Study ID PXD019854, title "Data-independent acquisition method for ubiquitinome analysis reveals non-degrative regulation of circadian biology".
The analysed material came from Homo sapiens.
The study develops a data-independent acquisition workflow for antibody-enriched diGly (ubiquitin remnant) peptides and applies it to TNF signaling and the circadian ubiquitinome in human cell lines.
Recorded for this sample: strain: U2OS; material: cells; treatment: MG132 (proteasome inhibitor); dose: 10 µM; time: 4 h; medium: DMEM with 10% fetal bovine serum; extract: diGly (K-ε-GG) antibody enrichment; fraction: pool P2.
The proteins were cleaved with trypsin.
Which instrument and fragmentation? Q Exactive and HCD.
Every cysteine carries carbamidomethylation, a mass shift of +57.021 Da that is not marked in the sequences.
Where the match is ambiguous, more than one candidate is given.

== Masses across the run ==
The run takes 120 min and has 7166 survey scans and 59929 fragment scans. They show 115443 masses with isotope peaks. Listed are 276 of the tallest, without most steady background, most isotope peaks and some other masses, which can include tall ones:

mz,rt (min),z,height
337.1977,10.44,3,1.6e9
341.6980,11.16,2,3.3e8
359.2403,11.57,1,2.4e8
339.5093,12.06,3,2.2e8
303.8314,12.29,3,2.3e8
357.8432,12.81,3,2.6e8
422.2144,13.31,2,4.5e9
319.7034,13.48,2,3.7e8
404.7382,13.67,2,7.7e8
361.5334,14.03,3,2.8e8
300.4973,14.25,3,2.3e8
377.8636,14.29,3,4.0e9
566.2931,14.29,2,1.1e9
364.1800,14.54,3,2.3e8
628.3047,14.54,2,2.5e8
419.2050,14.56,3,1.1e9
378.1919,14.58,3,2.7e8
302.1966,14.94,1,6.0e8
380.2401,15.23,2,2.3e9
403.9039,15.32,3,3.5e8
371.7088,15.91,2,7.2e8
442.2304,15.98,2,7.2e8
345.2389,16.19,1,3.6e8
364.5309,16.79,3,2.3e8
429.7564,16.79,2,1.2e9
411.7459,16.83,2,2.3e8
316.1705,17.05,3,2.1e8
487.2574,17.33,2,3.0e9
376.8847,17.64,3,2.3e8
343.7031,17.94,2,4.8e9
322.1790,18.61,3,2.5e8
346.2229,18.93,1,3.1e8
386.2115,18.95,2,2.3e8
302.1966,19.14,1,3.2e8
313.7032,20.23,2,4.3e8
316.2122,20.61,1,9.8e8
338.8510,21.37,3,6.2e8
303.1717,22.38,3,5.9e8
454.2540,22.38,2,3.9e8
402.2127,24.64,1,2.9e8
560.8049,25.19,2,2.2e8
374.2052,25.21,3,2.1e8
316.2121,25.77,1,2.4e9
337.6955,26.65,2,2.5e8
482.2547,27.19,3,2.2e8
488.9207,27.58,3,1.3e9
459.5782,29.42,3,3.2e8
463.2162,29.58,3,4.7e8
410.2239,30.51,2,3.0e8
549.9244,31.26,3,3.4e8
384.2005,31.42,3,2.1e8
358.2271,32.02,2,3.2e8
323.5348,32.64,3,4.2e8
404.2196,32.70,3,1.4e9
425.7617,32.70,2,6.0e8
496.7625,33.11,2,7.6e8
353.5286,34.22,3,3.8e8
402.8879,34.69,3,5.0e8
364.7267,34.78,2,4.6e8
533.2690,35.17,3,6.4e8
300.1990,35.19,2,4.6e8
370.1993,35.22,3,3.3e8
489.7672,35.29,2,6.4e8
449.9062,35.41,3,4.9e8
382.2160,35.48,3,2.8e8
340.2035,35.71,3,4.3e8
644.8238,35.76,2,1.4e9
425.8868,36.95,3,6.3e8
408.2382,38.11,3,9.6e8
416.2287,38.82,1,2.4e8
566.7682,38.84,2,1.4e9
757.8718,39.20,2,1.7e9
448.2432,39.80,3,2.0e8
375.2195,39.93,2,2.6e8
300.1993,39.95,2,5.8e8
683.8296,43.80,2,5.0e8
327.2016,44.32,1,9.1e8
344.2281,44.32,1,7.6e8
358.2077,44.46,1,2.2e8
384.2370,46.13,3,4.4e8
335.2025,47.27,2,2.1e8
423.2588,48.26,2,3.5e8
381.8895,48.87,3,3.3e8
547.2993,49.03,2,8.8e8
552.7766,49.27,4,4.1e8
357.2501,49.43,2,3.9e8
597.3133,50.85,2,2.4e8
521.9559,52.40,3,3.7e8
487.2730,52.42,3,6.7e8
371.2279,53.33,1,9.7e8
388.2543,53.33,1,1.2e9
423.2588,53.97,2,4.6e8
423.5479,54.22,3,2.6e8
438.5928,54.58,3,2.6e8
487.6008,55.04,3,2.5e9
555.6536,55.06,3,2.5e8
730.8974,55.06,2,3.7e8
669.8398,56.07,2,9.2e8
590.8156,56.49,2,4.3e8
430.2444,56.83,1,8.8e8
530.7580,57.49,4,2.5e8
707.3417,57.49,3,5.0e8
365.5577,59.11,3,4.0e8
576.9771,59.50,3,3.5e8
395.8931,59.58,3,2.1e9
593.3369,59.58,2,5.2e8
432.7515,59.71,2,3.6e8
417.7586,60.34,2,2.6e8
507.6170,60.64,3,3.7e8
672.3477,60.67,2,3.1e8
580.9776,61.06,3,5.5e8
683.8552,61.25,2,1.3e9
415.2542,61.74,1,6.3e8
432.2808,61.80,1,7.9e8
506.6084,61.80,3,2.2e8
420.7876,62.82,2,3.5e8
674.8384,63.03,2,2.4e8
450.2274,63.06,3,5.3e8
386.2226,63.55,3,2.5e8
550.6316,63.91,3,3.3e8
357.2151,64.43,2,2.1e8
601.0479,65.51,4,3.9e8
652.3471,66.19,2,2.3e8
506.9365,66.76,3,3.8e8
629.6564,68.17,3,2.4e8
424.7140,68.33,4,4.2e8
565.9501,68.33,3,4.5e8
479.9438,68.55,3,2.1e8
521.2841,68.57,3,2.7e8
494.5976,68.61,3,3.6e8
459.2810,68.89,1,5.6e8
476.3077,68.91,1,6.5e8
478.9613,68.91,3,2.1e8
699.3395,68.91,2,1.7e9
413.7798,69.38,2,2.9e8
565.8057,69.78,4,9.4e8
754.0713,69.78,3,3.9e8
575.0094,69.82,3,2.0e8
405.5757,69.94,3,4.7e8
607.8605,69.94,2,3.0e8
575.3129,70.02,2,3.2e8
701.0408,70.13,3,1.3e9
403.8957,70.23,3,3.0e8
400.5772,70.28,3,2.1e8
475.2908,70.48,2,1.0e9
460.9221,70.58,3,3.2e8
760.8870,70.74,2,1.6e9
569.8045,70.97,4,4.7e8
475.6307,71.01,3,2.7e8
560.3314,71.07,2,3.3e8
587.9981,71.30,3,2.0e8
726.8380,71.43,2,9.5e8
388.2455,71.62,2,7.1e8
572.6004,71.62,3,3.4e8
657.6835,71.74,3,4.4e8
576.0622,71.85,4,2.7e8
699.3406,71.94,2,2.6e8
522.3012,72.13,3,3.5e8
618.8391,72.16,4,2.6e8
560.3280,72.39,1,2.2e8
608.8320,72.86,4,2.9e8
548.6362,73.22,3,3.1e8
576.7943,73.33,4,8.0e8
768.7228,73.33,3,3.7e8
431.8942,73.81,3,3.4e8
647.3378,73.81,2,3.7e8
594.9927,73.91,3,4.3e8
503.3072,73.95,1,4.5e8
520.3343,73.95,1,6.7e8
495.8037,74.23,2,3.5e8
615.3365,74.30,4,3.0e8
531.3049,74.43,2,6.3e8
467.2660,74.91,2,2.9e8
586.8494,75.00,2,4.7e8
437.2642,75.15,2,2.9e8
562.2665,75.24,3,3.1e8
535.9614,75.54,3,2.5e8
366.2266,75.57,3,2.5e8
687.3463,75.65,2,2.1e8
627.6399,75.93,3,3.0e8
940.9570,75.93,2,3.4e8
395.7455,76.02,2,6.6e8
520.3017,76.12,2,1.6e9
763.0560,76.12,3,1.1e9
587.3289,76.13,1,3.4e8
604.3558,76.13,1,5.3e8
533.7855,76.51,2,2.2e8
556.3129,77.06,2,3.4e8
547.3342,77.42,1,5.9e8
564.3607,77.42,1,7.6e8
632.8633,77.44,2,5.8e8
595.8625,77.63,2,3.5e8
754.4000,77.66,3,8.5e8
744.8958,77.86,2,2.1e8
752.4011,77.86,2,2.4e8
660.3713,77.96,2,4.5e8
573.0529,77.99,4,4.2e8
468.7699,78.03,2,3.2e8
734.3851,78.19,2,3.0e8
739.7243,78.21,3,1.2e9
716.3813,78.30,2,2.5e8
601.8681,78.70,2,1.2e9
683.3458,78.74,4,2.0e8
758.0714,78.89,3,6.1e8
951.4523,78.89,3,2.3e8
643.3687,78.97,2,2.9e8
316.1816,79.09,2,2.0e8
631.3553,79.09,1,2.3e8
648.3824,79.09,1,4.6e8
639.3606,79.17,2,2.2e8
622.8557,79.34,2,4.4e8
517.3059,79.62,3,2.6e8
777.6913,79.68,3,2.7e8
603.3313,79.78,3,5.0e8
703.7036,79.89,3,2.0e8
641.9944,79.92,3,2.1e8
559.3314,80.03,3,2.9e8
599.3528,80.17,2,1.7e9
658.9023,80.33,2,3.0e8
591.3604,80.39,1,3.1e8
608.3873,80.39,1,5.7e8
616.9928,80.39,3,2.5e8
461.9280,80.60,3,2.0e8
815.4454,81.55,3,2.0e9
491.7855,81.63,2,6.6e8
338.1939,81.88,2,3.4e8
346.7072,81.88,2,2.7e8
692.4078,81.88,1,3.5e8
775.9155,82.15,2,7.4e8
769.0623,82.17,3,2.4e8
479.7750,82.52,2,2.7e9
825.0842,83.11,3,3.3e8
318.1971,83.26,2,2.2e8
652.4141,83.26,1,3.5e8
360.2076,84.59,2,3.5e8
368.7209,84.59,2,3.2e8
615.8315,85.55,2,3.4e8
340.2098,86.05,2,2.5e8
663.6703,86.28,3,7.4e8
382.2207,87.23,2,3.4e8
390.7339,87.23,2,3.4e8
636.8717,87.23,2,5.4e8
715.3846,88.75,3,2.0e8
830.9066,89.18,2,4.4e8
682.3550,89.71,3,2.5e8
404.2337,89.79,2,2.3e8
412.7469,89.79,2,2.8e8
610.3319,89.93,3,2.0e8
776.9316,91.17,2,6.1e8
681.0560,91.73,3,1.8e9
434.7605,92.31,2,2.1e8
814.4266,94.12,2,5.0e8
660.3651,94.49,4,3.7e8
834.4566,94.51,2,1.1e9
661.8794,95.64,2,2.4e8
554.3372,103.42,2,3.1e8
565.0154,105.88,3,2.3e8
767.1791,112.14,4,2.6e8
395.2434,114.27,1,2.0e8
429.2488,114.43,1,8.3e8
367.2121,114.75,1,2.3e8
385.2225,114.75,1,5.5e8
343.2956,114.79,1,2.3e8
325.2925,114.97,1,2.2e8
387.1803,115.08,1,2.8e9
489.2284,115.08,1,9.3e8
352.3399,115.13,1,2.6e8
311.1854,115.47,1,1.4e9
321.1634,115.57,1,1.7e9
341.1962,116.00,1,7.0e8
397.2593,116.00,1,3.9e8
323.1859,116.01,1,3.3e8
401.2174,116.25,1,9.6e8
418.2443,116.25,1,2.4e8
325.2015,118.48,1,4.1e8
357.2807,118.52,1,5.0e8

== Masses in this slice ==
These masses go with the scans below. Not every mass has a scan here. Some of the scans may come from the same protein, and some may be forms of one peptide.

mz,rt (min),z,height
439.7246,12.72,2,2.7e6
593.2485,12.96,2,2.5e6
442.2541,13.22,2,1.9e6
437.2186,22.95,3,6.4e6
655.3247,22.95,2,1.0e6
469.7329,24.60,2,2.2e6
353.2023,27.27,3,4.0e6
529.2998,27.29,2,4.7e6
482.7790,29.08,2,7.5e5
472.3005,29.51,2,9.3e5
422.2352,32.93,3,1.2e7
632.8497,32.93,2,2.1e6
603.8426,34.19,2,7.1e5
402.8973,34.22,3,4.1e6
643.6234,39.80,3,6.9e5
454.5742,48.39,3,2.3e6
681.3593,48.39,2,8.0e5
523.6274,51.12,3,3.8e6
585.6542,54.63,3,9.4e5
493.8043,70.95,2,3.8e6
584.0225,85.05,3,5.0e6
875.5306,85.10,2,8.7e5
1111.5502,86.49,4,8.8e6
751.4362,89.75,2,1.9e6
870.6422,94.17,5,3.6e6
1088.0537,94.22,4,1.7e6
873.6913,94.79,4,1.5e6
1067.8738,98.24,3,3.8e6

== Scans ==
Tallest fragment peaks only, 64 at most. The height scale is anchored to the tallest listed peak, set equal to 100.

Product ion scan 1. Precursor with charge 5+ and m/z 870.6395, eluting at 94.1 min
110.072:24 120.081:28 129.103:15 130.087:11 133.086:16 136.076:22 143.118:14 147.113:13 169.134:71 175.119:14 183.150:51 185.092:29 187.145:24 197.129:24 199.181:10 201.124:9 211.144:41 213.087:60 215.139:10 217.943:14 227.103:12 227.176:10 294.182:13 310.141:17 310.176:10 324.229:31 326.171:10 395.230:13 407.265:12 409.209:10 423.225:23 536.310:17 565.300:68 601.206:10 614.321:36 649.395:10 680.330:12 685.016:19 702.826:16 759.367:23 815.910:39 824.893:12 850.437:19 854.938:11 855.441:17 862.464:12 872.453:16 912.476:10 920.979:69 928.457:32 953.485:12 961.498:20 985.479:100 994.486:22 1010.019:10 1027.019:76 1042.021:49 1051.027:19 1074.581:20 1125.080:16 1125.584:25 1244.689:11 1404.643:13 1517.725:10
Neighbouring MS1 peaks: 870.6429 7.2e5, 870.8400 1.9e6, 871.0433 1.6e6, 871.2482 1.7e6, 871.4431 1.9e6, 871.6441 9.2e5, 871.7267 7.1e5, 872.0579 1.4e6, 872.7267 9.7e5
Candidate sequences:
1) EPILNIHDLTQIHSDM(ox)NLPVPDPILLTNSHDGLDGPTYK (prob. 90%)
Fragment ions:
147.113	y1
310.176	y2
565.300	y5
680.330	y6
850.437	y8
1404.643	y13
702.826	y13^2
1517.725	y14
759.367	y14^2
815.910	y15^2
872.453	y16^2
920.979	y17^2
614.321	y17^3
1027.019	y19^2
685.016	y19^3
1125.080	y21^2
227.103	b2
994.486	b17^2
1051.027	b18^2
129.103	y1-H2O
130.087	y1-NH3
854.938	b15-H2O^2
928.457	b16-H2O^2
985.479	b17-H2O^2
1042.021	b18-H2O^2
169.134	int(PV-CO)
183.150	int(PI-CO)
185.092	int(PD-CO)
187.145	int(LT-CO)
197.129	int(PV)
199.181	int(IL-CO)
211.144	int(PI)
213.087	int(PD)
215.139	int(LT)
227.176	int(IL)
294.182	int(PVP)
310.141	int(PDP)
324.229	int(PIL)
326.171	int(DPI)
407.265	int(LPVP)
409.209	int(PVPD)
423.225	int(PDPI)
536.310	int(PDPIL)
649.395	int(PDPILL)
110.072	imm H
136.076	imm Y
855.441	b15-H2O^2 13C
1125.584	y21^2 13C

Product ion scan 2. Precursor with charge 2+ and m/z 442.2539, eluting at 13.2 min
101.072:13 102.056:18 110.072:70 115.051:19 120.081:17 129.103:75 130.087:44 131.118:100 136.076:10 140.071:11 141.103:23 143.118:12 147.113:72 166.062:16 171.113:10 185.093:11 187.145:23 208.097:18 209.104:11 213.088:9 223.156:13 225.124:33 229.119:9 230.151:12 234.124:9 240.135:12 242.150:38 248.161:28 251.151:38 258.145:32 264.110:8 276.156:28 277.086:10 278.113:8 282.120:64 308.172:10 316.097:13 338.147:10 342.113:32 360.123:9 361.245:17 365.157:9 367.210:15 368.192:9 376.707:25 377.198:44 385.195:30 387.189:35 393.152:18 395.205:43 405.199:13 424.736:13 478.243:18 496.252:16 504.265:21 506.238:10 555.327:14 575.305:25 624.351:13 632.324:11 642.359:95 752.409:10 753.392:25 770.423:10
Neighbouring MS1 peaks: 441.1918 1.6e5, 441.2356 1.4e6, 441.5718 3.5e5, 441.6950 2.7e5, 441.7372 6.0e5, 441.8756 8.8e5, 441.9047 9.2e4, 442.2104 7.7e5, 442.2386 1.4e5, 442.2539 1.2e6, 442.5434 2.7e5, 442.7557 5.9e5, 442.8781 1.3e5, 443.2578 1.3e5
Candidate sequences:
1) LQSGHLTK (prob. 99%)
Fragment ions:
147.113	y1
248.161	y2
361.245	y3
555.327	y5
642.359	y6
770.423	y7
242.150	b2
129.103	y1-H2O
130.087	y1-NH3
230.151	y2-H2O
624.351	y6-H2O
752.409	y7-H2O
753.392	y7-NH3
376.707	y7-H2O^2
377.198	y7-NH3^2
225.124	b2-NH3
368.192	b4-H2O
506.238	b5-NH3
264.110	int(SGH-H2O)
282.120	int(SGH)
308.172	int(GHL)
395.205	int(SGHL)
101.072	imm Q
110.072	imm H

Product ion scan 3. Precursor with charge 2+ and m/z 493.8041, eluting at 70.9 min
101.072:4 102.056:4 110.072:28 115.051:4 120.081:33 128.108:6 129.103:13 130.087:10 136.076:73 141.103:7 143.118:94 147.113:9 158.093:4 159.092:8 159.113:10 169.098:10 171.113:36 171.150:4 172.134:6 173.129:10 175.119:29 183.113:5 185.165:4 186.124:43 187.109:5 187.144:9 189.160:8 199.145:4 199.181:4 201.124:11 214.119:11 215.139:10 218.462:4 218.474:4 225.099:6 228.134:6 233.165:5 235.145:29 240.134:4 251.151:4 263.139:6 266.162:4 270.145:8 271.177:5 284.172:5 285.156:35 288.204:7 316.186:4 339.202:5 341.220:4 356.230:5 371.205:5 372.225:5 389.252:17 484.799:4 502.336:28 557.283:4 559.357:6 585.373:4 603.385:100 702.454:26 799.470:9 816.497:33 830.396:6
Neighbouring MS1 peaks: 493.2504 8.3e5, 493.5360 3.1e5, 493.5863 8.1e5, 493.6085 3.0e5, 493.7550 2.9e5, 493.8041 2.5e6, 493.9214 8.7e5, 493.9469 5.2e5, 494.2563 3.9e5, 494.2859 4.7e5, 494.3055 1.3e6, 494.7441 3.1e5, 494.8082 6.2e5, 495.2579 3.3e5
Candidate sequences:
1) GLNVTLTIR (prob. 99%)
Fragment ions:
175.119	y1
288.204	y2
389.252	y3
502.336	y4
603.385	y5
702.454	y6
816.497	y7
171.113	b2
285.156	b3
158.093	y1-NH3
271.177	y2-NH3
372.225	y3-NH3
585.373	y5-H2O
799.470	y7-NH3
143.118	a2
484.799	parent-H2O^2
173.129	int(VT-CO)
183.113	int(VT-H2O)
186.124	int(NV-CO)
187.144	int(TL-CO)
201.124	int(VT)
214.119	int(NV)
215.139	int(TL)
228.134	int(LN)
316.186	int(TLT)

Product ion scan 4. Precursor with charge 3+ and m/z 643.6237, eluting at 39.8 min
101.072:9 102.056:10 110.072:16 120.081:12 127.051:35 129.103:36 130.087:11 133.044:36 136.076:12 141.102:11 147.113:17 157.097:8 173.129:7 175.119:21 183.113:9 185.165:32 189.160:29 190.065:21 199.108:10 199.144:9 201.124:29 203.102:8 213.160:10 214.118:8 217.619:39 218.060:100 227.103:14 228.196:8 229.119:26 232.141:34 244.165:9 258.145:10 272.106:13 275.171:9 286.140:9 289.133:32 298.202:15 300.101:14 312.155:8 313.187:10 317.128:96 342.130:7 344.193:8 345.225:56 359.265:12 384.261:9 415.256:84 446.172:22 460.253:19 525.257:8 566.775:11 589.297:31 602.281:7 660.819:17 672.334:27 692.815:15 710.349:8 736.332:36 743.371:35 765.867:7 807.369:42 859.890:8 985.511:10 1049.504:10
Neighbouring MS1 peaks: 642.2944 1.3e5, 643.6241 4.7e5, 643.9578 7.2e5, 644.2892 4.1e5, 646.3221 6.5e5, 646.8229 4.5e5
Candidate sequences:
1) CGVEVTSM(ox)K(gg)AM(ox)EDLGR (prob. 99%)
Fragment ions:
175.119	y1
232.141	y2
345.225	y3
460.253	y4
589.297	y5
736.332	y6
807.369	y7
1049.504	y8
525.257	y8^2
692.815	y11^2
218.060	b2
317.128	b3
446.172	b4
672.334	y6-CH4SO
743.371	y7-CH4SO
985.511	y8-CH4SO
660.819	y11-CH4SO^2
133.044	a1
190.065	a2
289.133	a3
129.103	int(GV-CO)
157.097	int(GV)
173.129	int(VT-CO)
183.113	int(VT-H2O)
201.124	int(VT)
229.119	int(VE)
286.140	int(GVE)
102.056	imm E

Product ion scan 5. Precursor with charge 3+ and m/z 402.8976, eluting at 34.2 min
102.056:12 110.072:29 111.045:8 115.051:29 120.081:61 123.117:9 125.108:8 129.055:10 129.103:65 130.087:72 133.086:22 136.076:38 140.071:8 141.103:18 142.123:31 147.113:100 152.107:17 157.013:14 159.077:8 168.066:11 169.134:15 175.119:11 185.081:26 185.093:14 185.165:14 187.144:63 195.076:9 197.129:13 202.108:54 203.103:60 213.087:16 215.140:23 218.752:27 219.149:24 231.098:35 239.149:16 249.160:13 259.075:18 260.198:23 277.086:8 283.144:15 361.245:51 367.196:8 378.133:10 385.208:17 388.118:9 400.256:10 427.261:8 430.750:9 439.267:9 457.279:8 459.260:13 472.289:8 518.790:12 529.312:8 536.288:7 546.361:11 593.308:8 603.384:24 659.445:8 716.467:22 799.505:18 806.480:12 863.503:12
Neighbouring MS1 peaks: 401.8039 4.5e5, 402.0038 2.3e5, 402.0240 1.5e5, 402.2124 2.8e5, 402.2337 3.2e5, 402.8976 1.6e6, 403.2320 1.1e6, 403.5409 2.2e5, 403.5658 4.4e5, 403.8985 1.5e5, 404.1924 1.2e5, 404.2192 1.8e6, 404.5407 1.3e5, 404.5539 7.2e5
Candidate sequences:
1) LTEM(ox)LK(gg)TIK (prob. 99%)
Fragment ions:
147.113	y1
260.198	y2
361.245	y3
603.384	y4
716.467	y5
863.503	y6
215.140	b2
129.103	y1-H2O
130.087	y1-NH3
799.505	y6-CH4SO
197.129	b2-H2O
187.144	a2
378.133	int(TEM(ox))
439.267	int(LK(gg)T-H2O)
457.279	int(LK(gg)T)
102.056	imm E

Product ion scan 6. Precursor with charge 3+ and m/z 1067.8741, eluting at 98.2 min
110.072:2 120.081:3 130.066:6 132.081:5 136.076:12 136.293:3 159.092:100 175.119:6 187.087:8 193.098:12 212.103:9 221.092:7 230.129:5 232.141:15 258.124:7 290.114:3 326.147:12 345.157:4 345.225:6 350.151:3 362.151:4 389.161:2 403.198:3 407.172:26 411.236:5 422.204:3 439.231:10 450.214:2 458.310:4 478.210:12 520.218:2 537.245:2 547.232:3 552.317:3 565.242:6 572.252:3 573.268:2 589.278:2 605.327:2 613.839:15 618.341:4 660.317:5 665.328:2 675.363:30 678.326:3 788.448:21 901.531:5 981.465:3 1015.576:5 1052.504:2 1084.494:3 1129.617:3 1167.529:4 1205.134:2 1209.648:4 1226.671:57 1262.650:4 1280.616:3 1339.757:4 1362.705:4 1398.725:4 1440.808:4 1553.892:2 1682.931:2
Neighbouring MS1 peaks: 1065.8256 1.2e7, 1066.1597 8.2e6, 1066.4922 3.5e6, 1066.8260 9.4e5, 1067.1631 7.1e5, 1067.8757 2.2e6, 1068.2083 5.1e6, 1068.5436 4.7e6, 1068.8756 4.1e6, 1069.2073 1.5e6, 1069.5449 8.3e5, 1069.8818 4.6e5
Candidate sequences:
1) GYWASLDASTQTTHELTIPNNLIGCIIGR (prob. 99%)
Fragment ions:
175.119	y1
232.141	y2
345.225	y3
458.310	y4
618.341	y5
675.363	y6
788.448	y7
901.531	y8
1015.576	y9
1129.617	y10
1226.671	y11
613.839	y11^2
1339.757	y12
1440.808	y13
1553.892	y14
1682.931	y15
1205.134	y22^2
1262.650	y23^2
1362.705	y25^2
221.092	b2
407.172	b3
478.210	b4
565.242	b5
678.326	b6
1209.648	y11-NH3
605.327	y11-NH3^2
389.161	b3-H2O
547.232	b5-H2O
660.317	b6-H2O
193.098	a2
450.214	a4
537.245	a5
212.103	int(PN)
230.129	int(WA-CO)
258.124	int(WA)
326.147	int(PNN)
345.157	int(WAS)
350.151	int(YW)
439.231	int(IPNN)
552.317	int(PNNLI)
110.072	imm H
136.076	imm Y
159.092	imm W

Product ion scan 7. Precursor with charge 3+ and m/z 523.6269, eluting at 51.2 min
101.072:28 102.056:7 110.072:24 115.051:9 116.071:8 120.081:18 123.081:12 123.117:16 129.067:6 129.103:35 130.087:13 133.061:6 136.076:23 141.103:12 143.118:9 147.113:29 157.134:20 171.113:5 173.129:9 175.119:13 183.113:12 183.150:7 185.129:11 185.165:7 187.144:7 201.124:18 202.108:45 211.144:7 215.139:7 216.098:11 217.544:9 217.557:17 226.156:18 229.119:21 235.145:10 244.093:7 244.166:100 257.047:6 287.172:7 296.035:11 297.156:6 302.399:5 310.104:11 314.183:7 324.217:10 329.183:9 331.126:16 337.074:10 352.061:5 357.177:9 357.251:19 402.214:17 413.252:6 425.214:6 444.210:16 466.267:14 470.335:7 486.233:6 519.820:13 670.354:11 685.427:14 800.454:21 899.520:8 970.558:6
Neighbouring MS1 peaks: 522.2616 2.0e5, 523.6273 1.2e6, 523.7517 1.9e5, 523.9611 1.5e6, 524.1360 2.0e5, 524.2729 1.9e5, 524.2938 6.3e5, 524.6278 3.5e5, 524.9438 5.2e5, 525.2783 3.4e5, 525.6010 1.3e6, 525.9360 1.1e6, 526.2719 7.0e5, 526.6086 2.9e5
Candidate sequences:
1) IDQK(gg)AVDSQILPK (prob. 99%)
Fragment ions:
147.113	y1
244.166	y2
357.251	y3
470.335	y4
685.427	y6
800.454	y7
899.520	y8
970.558	y9
229.119	b2
357.177	b3
670.354	b5
129.103	y1-H2O
130.087	y1-NH3
226.156	y2-H2O
201.124	a2
329.183	a3
331.126	int(DSQ)
413.252	int(K(gg)AV)
444.210	int(DSQI)
486.233	int(DQK(gg))
101.072	imm Q

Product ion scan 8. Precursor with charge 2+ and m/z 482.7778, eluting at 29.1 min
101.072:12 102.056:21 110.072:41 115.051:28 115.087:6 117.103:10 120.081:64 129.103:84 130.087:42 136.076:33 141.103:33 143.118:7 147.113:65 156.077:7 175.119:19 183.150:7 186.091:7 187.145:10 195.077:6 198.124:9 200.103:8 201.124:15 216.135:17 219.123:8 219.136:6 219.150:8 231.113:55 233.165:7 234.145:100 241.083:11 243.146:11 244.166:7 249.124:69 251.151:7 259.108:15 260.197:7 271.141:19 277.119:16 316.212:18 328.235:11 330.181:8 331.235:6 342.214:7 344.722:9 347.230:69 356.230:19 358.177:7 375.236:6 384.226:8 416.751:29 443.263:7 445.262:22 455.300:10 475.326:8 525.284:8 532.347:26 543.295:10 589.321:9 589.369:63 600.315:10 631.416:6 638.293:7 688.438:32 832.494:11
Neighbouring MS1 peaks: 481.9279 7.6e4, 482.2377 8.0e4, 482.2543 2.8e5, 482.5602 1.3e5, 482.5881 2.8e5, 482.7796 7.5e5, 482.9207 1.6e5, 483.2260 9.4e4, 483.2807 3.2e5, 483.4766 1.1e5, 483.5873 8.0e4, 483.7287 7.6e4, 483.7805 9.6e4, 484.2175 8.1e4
Candidate sequences:
1) EFVK(gg)ISK (prob. 90%)
Fragment ions:
147.113	y1
234.145	y2
347.230	y3
589.369	y4
688.438	y5
344.722	y5^2
277.119	b2
129.103	y1-H2O
130.087	y1-NH3
216.135	y2-H2O
259.108	b2-H2O
358.177	b3-H2O
600.315	b4-H2O
102.056	a1
249.124	a2
201.124	int(IS)
328.235	int(K(gg)I-CO)
342.214	int(VK(gg))
356.230	int(K(gg)I)
443.263	int(K(gg)IS)
455.300	int(VK(gg)I)
120.081	imm F

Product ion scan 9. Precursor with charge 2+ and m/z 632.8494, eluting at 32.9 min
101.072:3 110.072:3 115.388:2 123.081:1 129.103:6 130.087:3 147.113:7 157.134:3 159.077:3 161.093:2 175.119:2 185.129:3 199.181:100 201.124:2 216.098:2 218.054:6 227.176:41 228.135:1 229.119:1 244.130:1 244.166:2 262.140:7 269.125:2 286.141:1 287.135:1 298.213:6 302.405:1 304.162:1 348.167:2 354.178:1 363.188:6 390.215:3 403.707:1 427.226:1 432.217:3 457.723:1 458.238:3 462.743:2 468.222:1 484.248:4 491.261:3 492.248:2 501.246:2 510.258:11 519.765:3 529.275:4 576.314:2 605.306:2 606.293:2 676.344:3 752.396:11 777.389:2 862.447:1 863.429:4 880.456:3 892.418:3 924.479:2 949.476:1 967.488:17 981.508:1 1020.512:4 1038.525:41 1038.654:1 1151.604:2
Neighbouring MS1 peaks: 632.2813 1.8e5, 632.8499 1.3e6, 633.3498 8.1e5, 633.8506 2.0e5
Candidate sequences:
1) LIASQK(gg)FTDK (prob. 99%)
Fragment ions:
147.113	y1
262.140	y2
363.188	y3
510.258	y4
752.396	y5
880.456	y6
967.488	y7
484.248	y7^2
1038.525	y8
519.765	y8^2
1151.604	y9
576.314	y9^2
227.176	b2
298.213	b3
129.103	y1-H2O
130.087	y1-NH3
244.130	y2-H2O
492.248	y4-H2O
862.447	y6-H2O
863.429	y6-NH3
432.217	y6-NH3^2
949.476	y7-H2O
1020.512	y8-H2O
199.181	a2
157.134	int(IA-CO)
159.077	int(AS)
185.129	int(IA)
216.098	int(SQ)
269.125	int(ASQ-H2O)
287.135	int(ASQ)
390.215	int(K(gg)F)
458.238	int(SQK(gg))
491.261	int(K(gg)FT)
529.275	int(ASQK(gg))
605.306	int(SQK(gg)F)
606.293	int(K(gg)FTD)
101.072	imm Q

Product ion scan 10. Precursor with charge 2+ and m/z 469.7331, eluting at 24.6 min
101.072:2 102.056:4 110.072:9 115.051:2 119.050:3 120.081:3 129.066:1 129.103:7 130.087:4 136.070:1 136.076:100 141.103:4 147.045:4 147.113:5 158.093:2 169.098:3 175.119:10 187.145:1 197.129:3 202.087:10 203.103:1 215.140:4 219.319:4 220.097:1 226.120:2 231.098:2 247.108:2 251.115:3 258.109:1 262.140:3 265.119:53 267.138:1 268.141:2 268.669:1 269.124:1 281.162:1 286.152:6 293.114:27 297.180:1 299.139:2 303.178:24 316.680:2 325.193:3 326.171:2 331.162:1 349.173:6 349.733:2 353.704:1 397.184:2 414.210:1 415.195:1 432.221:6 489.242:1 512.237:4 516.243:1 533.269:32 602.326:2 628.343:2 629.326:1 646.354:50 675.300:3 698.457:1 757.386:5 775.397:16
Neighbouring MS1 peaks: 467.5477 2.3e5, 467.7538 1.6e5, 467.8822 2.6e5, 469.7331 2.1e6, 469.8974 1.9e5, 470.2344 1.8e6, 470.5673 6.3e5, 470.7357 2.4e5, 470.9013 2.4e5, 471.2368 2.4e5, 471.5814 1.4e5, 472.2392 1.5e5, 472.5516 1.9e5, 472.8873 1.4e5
Candidate sequences:
1) YEITEQR (prob. 99%)
Fragment ions:
175.119	y1
303.178	y2
432.221	y3
533.269	y4
267.138	y4^2
646.354	y5
775.397	y6
293.114	b2
158.093	y1-NH3
286.152	y2-NH3
414.210	y3-H2O
415.195	y3-NH3
516.243	y4-NH3
628.343	y5-H2O
629.326	y5-NH3
757.386	y6-H2O
265.119	a2
187.145	int(IT-CO)
197.129	int(IT-H2O)
203.103	int(TE-CO)
215.140	int(IT)
231.098	int(TE)
258.109	int(EQ)
101.072	imm Q
102.056	imm E
136.076	imm Y

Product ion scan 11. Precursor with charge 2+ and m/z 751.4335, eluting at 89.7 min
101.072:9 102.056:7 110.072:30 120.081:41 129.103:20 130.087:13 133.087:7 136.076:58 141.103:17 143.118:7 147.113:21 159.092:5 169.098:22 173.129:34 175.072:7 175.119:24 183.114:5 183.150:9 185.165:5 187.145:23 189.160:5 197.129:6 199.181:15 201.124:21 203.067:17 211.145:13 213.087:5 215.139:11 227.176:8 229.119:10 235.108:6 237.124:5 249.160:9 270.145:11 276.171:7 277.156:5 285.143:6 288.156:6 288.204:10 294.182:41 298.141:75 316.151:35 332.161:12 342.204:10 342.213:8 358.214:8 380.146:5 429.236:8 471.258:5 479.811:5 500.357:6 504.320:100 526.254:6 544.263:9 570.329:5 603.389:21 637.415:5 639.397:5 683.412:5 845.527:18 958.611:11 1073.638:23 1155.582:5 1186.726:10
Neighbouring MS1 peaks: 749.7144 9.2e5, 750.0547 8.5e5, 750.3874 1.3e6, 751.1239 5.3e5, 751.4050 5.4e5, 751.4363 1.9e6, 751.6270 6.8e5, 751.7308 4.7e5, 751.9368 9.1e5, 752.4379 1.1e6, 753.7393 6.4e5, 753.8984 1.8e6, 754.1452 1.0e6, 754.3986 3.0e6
Candidate sequences:
1) DSILDIK(gg)VPIFK (prob. 99%)
Fragment ions:
147.113	y1
294.182	y2
504.320	y4
603.389	y5
845.527	y6
958.611	y7
479.811	y7^2
1073.638	y8
1186.726	y9
203.067	b2
316.151	b3
429.236	b4
544.263	b5
129.103	y1-H2O
130.087	y1-NH3
276.171	y2-H2O
277.156	y2-NH3
298.141	b3-H2O
526.254	b5-H2O
175.072	a2
288.156	a3
173.129	int(SI-CO)
183.114	int(SI-H2O)
183.150	int(PI-CO)
197.129	int(VP)
199.181	int(IL-CO)
201.124	int(SI)
211.145	int(PI)
227.176	int(IL)
229.119	int(LD)
342.204	int(ILD)
342.213	int(K(gg)V)
358.214	int(PIF)
471.258	int(DIK(gg))
570.329	int(DIK(gg)V)
120.081	imm F

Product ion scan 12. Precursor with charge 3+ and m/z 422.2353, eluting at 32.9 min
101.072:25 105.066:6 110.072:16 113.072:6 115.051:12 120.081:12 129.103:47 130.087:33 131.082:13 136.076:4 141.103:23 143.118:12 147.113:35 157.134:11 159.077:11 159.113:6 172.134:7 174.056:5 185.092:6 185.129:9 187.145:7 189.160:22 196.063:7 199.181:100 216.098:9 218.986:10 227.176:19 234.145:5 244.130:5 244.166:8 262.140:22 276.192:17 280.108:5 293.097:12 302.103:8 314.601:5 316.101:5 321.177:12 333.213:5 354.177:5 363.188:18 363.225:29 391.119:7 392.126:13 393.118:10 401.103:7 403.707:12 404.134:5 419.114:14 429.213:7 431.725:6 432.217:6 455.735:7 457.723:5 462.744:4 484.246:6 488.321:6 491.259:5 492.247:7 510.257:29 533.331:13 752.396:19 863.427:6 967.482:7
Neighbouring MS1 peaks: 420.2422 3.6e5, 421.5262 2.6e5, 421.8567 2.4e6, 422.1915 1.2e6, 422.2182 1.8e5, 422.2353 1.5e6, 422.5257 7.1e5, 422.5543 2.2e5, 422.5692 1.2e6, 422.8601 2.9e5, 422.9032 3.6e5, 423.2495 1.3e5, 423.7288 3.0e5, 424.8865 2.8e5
Same neutral mass as scan 9, at another charge and at about the same time. Shared peaks include scan 9's b2, y1, y2, y3, y4, y5, y7 and y7^2.
Candidate sequences:
1) LIASQK(gg)FTDK (prob. 99%)
Fragment ions:
147.113	y1
262.140	y2
363.188	y3
510.257	y4
752.396	y5
967.482	y7
484.246	y7^2
227.176	b2
129.103	y1-H2O
130.087	y1-NH3
244.130	y2-H2O
492.247	y4-H2O
863.427	y6-NH3
431.725	y6-H2O^2
432.217	y6-NH3^2
199.181	a2
491.259	int(K(gg)FT)
101.072	imm Q
120.081	imm F

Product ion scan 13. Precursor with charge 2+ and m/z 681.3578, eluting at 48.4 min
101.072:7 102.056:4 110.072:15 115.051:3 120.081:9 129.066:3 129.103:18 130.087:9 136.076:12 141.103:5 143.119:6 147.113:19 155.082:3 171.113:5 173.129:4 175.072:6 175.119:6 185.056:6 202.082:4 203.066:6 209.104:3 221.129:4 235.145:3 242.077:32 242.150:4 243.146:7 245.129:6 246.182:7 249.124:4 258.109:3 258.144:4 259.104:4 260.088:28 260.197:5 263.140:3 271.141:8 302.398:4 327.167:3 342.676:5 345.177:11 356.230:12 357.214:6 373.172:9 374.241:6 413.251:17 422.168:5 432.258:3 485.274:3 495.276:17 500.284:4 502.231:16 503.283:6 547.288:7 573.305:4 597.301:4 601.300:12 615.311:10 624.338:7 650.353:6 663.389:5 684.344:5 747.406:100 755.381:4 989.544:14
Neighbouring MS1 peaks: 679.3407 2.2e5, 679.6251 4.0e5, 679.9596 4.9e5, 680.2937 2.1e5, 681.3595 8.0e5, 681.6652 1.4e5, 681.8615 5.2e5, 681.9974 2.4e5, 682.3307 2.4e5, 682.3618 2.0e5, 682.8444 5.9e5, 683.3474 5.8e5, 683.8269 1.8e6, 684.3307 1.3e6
Candidate sequences:
1) DSGLK(gg)PFEQVK (prob. 99%)
Fragment ions:
147.113	y1
246.182	y2
374.241	y3
503.283	y4
650.353	y5
747.406	y6
989.544	y7
495.276	y7^2
203.066	b2
260.088	b3
373.172	b4
615.311	b5
129.103	y1-H2O
130.087	y1-NH3
356.230	y3-H2O
357.214	y3-NH3
485.274	y4-H2O
185.056	b2-H2O
242.077	b3-H2O
597.301	b5-H2O
175.072	a2
345.177	a4
143.119	int(GL-CO)
171.113	int(GL)
245.129	int(PF)
258.109	int(EQ)
258.144	int(SGL)
413.251	int(GLK(gg))
500.284	int(SGLK(gg))
502.231	int(PFEQ)
601.300	int(PFEQV)
101.072	imm Q
102.056	imm E
120.081	imm F

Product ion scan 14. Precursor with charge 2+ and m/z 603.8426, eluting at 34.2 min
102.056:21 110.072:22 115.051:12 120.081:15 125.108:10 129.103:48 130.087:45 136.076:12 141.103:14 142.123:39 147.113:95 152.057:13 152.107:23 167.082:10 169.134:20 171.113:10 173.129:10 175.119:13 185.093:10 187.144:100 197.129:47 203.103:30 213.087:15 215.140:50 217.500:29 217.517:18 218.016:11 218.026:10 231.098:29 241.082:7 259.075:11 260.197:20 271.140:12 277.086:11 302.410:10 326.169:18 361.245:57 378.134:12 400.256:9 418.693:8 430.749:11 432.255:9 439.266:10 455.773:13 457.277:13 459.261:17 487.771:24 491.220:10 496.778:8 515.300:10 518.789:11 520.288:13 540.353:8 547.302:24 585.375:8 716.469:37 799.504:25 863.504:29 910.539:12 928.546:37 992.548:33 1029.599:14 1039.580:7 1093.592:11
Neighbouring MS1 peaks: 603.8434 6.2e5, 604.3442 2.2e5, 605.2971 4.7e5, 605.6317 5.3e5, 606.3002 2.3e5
The same neutral mass as scan 5, in a different charge state and at about the same time. Recurring here: scan 5's b2, y1, y2, y3, y5 and y6.
Candidate sequences:
1) LTEM(ox)LK(gg)TIK (prob. 99%)
Fragment ions:
147.113	y1
260.197	y2
361.245	y3
716.469	y5
863.504	y6
432.255	y6^2
992.548	y7
496.778	y7^2
1093.592	y8
547.302	y8^2
215.140	b2
491.220	b4
129.103	y1-H2O
130.087	y1-NH3
585.375	y4-H2O
799.504	y6-CH4SO
400.256	y6-CH4SO^2
928.546	y7-CH4SO
487.771	y7-H2O^2
1029.599	y8-CH4SO
515.300	y8-CH4SO^2
197.129	b2-H2O
326.169	b3-H2O
187.144	a2
203.103	int(TE-CO)
213.087	int(TE-H2O)
231.098	int(TE)
259.075	int(EM(ox)-H2O)
277.086	int(EM(ox))
378.134	int(TEM(ox))
439.266	int(LK(gg)T-H2O)
457.277	int(LK(gg)T)
102.056	imm E

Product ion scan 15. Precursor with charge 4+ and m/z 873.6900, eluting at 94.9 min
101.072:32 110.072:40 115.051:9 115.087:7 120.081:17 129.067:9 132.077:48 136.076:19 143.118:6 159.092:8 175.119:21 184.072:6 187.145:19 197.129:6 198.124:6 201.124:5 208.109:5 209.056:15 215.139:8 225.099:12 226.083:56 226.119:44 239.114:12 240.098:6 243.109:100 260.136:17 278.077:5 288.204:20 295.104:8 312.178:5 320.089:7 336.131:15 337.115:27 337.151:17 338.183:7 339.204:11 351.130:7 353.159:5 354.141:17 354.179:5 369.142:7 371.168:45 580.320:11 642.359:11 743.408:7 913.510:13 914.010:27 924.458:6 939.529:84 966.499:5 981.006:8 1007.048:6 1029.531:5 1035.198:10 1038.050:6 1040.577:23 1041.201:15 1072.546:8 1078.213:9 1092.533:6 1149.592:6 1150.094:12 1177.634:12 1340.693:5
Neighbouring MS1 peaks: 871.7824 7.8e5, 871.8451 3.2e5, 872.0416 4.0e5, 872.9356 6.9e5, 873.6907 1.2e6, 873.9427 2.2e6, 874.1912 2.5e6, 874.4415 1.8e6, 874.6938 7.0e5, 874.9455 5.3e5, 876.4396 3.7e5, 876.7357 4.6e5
Candidate sequences:
1) NQQPQINEEISHLISFCLYHTPVTPQELR (prob. 90%)
Fragment ions:
175.119	y1
288.204	y2
642.359	y5
743.408	y6
939.529	y8
1040.577	y9
1177.634	y10
1340.693	y11
924.458	y15^2
981.006	y16^2
1149.592	y19^2
1041.201	y26^3
243.109	b2
371.168	b3
580.320	y10-H2O^2
225.099	b2-H2O
226.083	b2-NH3
353.159	b3-H2O
354.141	b3-NH3
197.129	int(PV)
198.124	int(QP-CO)
201.124	int(IS)
226.119	int(QP)
239.114	int(HT)
338.183	int(ISH)
339.204	int(PQI)
354.179	int(QQP)
101.072	imm Q
110.072	imm H
120.081	imm F
136.076	imm Y
1150.094	y19^2 13C

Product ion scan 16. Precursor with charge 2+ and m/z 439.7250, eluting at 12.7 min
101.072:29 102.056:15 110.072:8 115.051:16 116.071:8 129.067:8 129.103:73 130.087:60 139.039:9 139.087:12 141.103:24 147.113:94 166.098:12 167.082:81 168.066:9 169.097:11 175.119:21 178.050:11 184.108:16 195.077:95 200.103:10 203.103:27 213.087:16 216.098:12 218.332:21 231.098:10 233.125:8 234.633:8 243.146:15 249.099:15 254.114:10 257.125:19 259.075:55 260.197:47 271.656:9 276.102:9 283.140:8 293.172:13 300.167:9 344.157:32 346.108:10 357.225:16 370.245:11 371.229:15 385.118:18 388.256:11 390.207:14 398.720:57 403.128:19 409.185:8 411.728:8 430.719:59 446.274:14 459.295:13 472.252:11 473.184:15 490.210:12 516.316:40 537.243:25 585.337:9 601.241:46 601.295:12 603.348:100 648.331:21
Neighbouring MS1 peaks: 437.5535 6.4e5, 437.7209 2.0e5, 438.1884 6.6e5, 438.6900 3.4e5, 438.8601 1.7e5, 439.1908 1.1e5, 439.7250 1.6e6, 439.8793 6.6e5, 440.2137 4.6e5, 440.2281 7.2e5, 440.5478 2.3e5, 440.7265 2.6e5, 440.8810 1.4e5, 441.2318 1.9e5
Candidate sequences:
1) QM(ox)SGAQIK (prob. 99%)
Fragment ions:
147.113	y1
260.197	y2
388.256	y3
459.295	y4
516.316	y5
603.348	y6
276.102	b2
129.103	y1-H2O
130.087	y1-NH3
370.245	y3-H2O
371.229	y3-NH3
585.337	y6-H2O
293.172	y6-H2O^2
259.075	b2-NH3
346.108	b3-NH3
403.128	b4-NH3
473.184	b5-H2O
601.241	b6-H2O
101.072	a1
430.719	parent-H2O^2
129.067	int(GA)
200.103	int(AQ)
216.098	int(SGA)
257.125	int(GAQ)
344.157	int(SGAQ)

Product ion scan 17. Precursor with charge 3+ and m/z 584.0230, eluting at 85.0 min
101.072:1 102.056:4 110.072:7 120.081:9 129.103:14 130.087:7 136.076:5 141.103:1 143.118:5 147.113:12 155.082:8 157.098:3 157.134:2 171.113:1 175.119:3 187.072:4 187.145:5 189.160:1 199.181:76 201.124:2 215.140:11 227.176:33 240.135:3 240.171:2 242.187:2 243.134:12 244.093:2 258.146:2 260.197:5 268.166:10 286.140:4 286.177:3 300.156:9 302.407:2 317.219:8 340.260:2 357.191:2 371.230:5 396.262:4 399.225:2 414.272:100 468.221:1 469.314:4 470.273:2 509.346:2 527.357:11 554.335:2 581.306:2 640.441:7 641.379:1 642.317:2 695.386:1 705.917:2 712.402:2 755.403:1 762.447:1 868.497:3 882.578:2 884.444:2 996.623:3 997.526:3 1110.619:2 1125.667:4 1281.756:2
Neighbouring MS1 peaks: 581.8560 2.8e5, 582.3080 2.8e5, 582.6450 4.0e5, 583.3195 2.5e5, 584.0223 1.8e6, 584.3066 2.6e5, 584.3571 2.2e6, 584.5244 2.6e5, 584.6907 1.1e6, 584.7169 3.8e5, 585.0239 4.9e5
Candidate sequences:
1) LLLEGVENK(gg)LIPGLK (prob. 99%)
Fragment ions:
147.113	y1
260.197	y2
317.219	y3
414.272	y4
527.357	y5
640.441	y6
882.578	y7
996.623	y8
1125.667	y9
1281.756	y11
641.379	y11^2
762.447	y13^2
227.176	b2
340.260	b3
1110.619	b9
129.103	y1-H2O
130.087	y1-NH3
242.187	y2-H2O
396.262	y4-H2O
554.335	y9-H2O^2
199.181	a2
143.118	int(GL-CO)
155.082	int(PG)
157.098	int(GV)
171.113	int(GL)
187.072	int(EG)
215.140	int(LE-CO)
243.134	int(LE)
244.093	int(EN)
268.166	int(IPG)
286.140	int(EGV)
300.156	int(LEG)
357.191	int(NK(gg))
399.225	int(LEGV)
469.314	int(K(gg)LI)
470.273	int(NK(gg)L)
102.056	imm E

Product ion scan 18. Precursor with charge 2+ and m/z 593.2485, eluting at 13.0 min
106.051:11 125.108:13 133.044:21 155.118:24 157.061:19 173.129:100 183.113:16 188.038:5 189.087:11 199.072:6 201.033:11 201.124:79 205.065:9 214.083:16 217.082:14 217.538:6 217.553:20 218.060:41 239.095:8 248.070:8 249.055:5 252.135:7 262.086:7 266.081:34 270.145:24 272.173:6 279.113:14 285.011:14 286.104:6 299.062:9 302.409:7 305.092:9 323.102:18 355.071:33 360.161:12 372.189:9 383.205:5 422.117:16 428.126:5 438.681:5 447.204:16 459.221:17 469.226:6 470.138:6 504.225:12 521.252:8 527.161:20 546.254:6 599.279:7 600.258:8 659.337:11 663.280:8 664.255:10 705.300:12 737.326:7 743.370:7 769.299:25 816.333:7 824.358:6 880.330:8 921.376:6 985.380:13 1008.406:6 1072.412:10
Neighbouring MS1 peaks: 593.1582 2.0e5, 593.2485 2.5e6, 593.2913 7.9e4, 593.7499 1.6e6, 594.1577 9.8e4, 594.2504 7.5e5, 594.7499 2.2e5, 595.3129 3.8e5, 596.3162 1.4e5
Candidate sequences:
1) LSSEK(gg)GM(ox)GCS (prob. 99%)
Fragment ions:
106.051	y1
266.081	y2
323.102	y3
470.138	y4
527.161	y5
769.299	y6
985.380	y8
1072.412	y9
201.124	b2
659.337	b5
248.070	y2-H2O
305.092	y3-H2O
705.300	y6-CH4SO
880.330	y7-H2O
921.376	y8-CH4SO
1008.406	y9-CH4SO
183.113	b2-H2O
270.145	b3-H2O
173.129	a2
189.087	int(SE-CO)
199.072	int(SE-H2O)
205.065	int(GM(ox))
217.082	int(SE)
218.060	int(GC)
262.086	int(GM(ox)G)
372.189	int(EK(gg))
422.117	int(GM(ox)GC)
447.204	int(K(gg)GM(ox))
459.221	int(SEK(gg))
504.225	int(K(gg)GM(ox)G)
546.254	int(SSEK(gg))
133.044	imm C(cam)

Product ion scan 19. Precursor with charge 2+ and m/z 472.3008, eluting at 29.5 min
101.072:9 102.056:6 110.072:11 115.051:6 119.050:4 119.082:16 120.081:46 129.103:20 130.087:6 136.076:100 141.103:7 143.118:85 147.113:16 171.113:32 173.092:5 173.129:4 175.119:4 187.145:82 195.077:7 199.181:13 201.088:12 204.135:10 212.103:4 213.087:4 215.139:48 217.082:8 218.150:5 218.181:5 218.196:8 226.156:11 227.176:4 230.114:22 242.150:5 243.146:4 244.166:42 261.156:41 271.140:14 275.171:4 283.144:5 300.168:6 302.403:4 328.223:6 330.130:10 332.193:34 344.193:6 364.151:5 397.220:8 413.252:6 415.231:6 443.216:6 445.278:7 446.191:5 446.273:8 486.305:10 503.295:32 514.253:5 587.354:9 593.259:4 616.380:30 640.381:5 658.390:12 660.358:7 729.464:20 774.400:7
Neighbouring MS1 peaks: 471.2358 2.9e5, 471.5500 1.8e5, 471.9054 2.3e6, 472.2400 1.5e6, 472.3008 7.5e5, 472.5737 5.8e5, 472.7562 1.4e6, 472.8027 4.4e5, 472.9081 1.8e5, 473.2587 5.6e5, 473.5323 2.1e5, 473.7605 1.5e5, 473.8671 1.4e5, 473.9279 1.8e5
Candidate sequences:
1) TLILGK(gg)GK (prob. 99%)
Fragment ions:
147.113	y1
204.135	y2
446.273	y3
503.295	y4
616.380	y5
729.464	y6
215.139	b2
328.223	b3
129.103	y1-H2O
130.087	y1-NH3
187.145	a2
413.252	int(LGK(gg))

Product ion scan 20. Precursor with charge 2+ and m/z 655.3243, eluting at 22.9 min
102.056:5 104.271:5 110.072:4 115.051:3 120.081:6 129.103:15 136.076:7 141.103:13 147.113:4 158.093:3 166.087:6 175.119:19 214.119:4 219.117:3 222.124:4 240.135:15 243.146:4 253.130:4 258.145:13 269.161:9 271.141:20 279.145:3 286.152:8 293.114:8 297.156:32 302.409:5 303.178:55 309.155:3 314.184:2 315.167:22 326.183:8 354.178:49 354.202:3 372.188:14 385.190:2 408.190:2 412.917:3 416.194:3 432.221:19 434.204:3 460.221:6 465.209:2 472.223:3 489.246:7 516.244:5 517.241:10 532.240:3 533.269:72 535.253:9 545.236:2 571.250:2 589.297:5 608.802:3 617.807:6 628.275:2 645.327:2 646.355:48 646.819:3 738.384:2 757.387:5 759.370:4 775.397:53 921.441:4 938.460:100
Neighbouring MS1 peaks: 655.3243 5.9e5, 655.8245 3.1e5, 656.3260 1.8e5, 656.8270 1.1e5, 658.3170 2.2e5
Relative to scan 10, the neutral mass is about 371.18 Da heavier. Recurring here: scan 10's y1, y2, y3, y4, y5 and y6.
Candidate sequences:
1) EK(gg)YEITEQR (prob. 99%)
Fragment ions:
175.119	y1
303.178	y2
432.221	y3
533.269	y4
646.355	y5
775.397	y6
938.460	y7
372.188	b2
535.253	b3
158.093	y1-NH3
286.152	y2-NH3
516.244	y4-NH3
315.167	y5-NH3^2
757.387	y6-H2O
921.441	y7-NH3
354.178	b2-H2O
517.241	b3-H2O
759.370	b5-H2O
102.056	a1
293.114	int(YE)
136.076	imm Y

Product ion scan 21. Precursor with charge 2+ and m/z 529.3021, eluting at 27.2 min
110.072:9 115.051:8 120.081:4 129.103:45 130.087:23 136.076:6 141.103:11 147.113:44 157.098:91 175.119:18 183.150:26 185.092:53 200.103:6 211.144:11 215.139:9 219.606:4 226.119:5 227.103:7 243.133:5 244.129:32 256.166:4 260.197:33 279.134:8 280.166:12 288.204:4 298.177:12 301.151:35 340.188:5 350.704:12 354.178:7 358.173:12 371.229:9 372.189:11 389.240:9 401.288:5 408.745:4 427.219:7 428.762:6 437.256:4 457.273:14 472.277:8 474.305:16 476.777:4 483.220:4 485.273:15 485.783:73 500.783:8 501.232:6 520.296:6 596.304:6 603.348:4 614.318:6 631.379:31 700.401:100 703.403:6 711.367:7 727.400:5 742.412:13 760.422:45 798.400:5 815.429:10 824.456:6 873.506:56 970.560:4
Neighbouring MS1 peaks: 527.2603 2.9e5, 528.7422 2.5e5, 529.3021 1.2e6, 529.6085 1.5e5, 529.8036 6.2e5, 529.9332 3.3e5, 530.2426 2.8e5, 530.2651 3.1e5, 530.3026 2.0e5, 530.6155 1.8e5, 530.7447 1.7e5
Candidate sequences:
1) SPLEK(gg)ELK (prob. 90%)
Fragment ions:
147.113	y1
260.197	y2
389.240	y3
631.379	y4
760.422	y5
873.506	y6
437.256	y6^2
970.560	y7
485.783	y7^2
185.092	b2
298.177	b3
427.219	b4
798.400	b6
129.103	y1-H2O
130.087	y1-NH3
371.229	y3-H2O
742.412	y5-H2O
476.777	y7-H2O^2
280.166	b3-H2O
157.098	a2
520.296	parent-H2O^2
183.150	int(PL-CO)
211.144	int(PL)
215.139	int(LE-CO)
243.133	int(LE)
340.188	int(PLE)
354.178	int(EK(gg)-H2O)
372.189	int(EK(gg))
483.220	int(EK(gg)E-H2O)
485.273	int(LEK(gg))
501.232	int(EK(gg)E)
614.318	int(LEK(gg)E)
711.367	int(PLEK(gg)E)
824.456	int(PLEK(gg)EL)

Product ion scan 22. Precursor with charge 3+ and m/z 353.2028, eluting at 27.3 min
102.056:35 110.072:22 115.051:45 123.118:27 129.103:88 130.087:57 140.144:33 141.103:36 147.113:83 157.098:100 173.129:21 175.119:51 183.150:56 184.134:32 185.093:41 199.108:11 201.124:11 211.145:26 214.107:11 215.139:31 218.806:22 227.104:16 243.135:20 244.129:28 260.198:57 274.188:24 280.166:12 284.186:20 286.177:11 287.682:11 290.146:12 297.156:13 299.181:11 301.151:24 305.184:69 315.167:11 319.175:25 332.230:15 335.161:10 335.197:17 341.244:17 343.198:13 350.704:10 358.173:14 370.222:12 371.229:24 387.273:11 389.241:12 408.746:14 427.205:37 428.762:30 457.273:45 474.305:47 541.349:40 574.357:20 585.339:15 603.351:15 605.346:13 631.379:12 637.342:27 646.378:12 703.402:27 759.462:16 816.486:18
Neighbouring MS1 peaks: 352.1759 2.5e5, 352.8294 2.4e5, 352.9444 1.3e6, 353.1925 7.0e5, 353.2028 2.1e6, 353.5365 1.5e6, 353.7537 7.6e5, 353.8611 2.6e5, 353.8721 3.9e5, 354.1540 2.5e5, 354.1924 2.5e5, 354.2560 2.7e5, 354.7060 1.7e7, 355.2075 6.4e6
The same neutral mass as scan 21, in a different charge state and at about the same time. The peaks in common include scan 21's b2, y1, y2, y3 and y4.
Candidate sequences:
1) SPLEK(gg)ELK (prob. 99%)
Fragment ions:
147.113	y1
260.198	y2
389.241	y3
631.379	y4
185.093	b2
129.103	y1-H2O
130.087	y1-NH3
371.229	y3-H2O
280.166	b3-H2O
157.098	a2
102.056	imm E

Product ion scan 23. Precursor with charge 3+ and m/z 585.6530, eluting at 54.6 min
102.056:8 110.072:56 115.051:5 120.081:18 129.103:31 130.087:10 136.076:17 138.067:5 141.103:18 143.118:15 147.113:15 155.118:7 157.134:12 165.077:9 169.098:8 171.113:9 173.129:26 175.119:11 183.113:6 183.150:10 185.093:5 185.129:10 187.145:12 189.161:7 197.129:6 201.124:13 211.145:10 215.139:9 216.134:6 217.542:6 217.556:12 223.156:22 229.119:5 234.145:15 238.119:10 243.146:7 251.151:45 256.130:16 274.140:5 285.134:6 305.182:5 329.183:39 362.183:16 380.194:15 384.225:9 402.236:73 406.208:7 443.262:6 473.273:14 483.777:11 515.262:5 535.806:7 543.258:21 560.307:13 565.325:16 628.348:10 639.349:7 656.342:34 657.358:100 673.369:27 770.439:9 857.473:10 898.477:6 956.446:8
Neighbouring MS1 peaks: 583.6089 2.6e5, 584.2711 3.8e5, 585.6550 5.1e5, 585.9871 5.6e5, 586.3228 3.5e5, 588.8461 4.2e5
Candidate sequences:
1) HLEYLK(gg)SLPSAPASK (prob. 99%)
Fragment ions:
147.113	y1
234.145	y2
305.182	y3
402.236	y4
473.273	y5
560.307	y6
657.358	y7
329.183	y7^2
770.439	y8
857.473	y9
251.151	b2
380.194	b3
543.258	b4
656.342	b5
898.477	b6
129.103	y1-H2O
130.087	y1-NH3
216.134	y2-H2O
384.225	y4-H2O
639.349	y7-H2O
362.183	b3-H2O
223.156	a2
515.262	a4
628.348	a5
141.103	int(AP-CO)
169.098	int(AP)
173.129	int(SL-CO)
183.113	int(SL-H2O)
183.150	int(LP-CO)
185.093	int(PS)
201.124	int(SL)
211.145	int(LP)
238.119	int(PSA-H2O)
256.130	int(PSA)
443.262	int(LK(gg)S)
102.056	imm E
110.072	imm H
136.076	imm Y

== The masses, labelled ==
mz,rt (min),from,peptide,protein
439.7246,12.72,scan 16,QM(ox)SGAQIK,PCBP1 (or a close relative)
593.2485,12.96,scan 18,LSSEK(gg)GM(ox)GCS,PCBP1
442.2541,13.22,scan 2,LQSGHLTK,MDN1
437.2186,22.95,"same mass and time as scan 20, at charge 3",EK(gg)YEITEQR,RPL6
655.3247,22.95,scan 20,EK(gg)YEITEQR,RPL6
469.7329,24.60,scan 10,YEITEQR,RPL6
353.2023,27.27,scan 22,SPLEK(gg)ELK,MDN1
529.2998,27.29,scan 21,SPLEK(gg)ELK,MDN1
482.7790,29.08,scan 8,EFVK(gg)ISK,MDN1
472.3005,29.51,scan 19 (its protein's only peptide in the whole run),TLILGK(gg)GK,B4GALT4 (rests on one peptide)
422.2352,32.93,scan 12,LIASQK(gg)FTDK,AP1G1
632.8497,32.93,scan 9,LIASQK(gg)FTDK,AP1G1
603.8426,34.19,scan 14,LTEM(ox)LK(gg)TIK,MDN1
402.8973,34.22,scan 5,LTEM(ox)LK(gg)TIK,MDN1
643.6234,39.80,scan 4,CGVEVTSM(ox)K(gg)AM(ox)EDLGR,ACSL1
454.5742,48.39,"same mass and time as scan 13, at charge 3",DSGLK(gg)PFEQVK,ACSL1
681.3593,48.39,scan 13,DSGLK(gg)PFEQVK,ACSL1
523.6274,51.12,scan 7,IDQK(gg)AVDSQILPK,RPL6
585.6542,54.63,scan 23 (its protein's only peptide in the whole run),HLEYLK(gg)SLPSAPASK,LRRC3 (rests on one peptide)
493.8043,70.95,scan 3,GLNVTLTIR,PCBP1 (or a close relative)
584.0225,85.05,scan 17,LLLEGVENK(gg)LIPGLK,ACSL1
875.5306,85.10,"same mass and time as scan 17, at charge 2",LLLEGVENK(gg)LIPGLK,ACSL1
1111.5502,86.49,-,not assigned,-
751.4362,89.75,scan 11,DSILDIK(gg)VPIFK,MDN1
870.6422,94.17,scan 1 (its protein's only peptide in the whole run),EPILNIHDLTQIHSDM(ox)NLPVPDPILLTNSHDGLDGPTYK,PSME3 (rests on one peptide)
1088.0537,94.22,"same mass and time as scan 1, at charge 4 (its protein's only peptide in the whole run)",EPILNIHDLTQIHSDM(ox)NLPVPDPILLTNSHDGLDGPTYK,PSME3 (rests on one peptide)
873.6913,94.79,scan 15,NQQPQINEEISHLISFCLYHTPVTPQELR,MDN1
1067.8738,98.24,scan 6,GYWASLDASTQTTHELTIPNNLIGCIIGR,PCBP1

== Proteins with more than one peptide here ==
- Scans 2, 5, 8, 11, 14, 15, 21 and 22: 6 peptides of Midasin (MDN1, Q9NU22). These scans cover residues 2961-2989, 3936-3950, 4387-4395, 4549-4556 and 5535-5546 of its 5596 residues.
- Scans 3, 6, 16 and 18: 4 peptides of Poly(rC)-binding protein 1 (PCBP1, Q15365). These scans cover residues 9-17, 269-297, 307-314 and 347-356 of its 356 residues. 2 of the peptides could also come from a close relative.
- Scans 4, 13 and 17: 3 peptides of Long-chain-fatty-acid--CoA ligase 1 (ACSL1, P33121). These scans cover residues 208-222, 241-256 and 644-654 of its 698 residues.
- Scans 7, 10 and 20: 3 peptides of Large ribosomal subunit protein eL6 (RPL6, Q02878). These scans cover residues 238-246 and 248-260 of its 288 residues.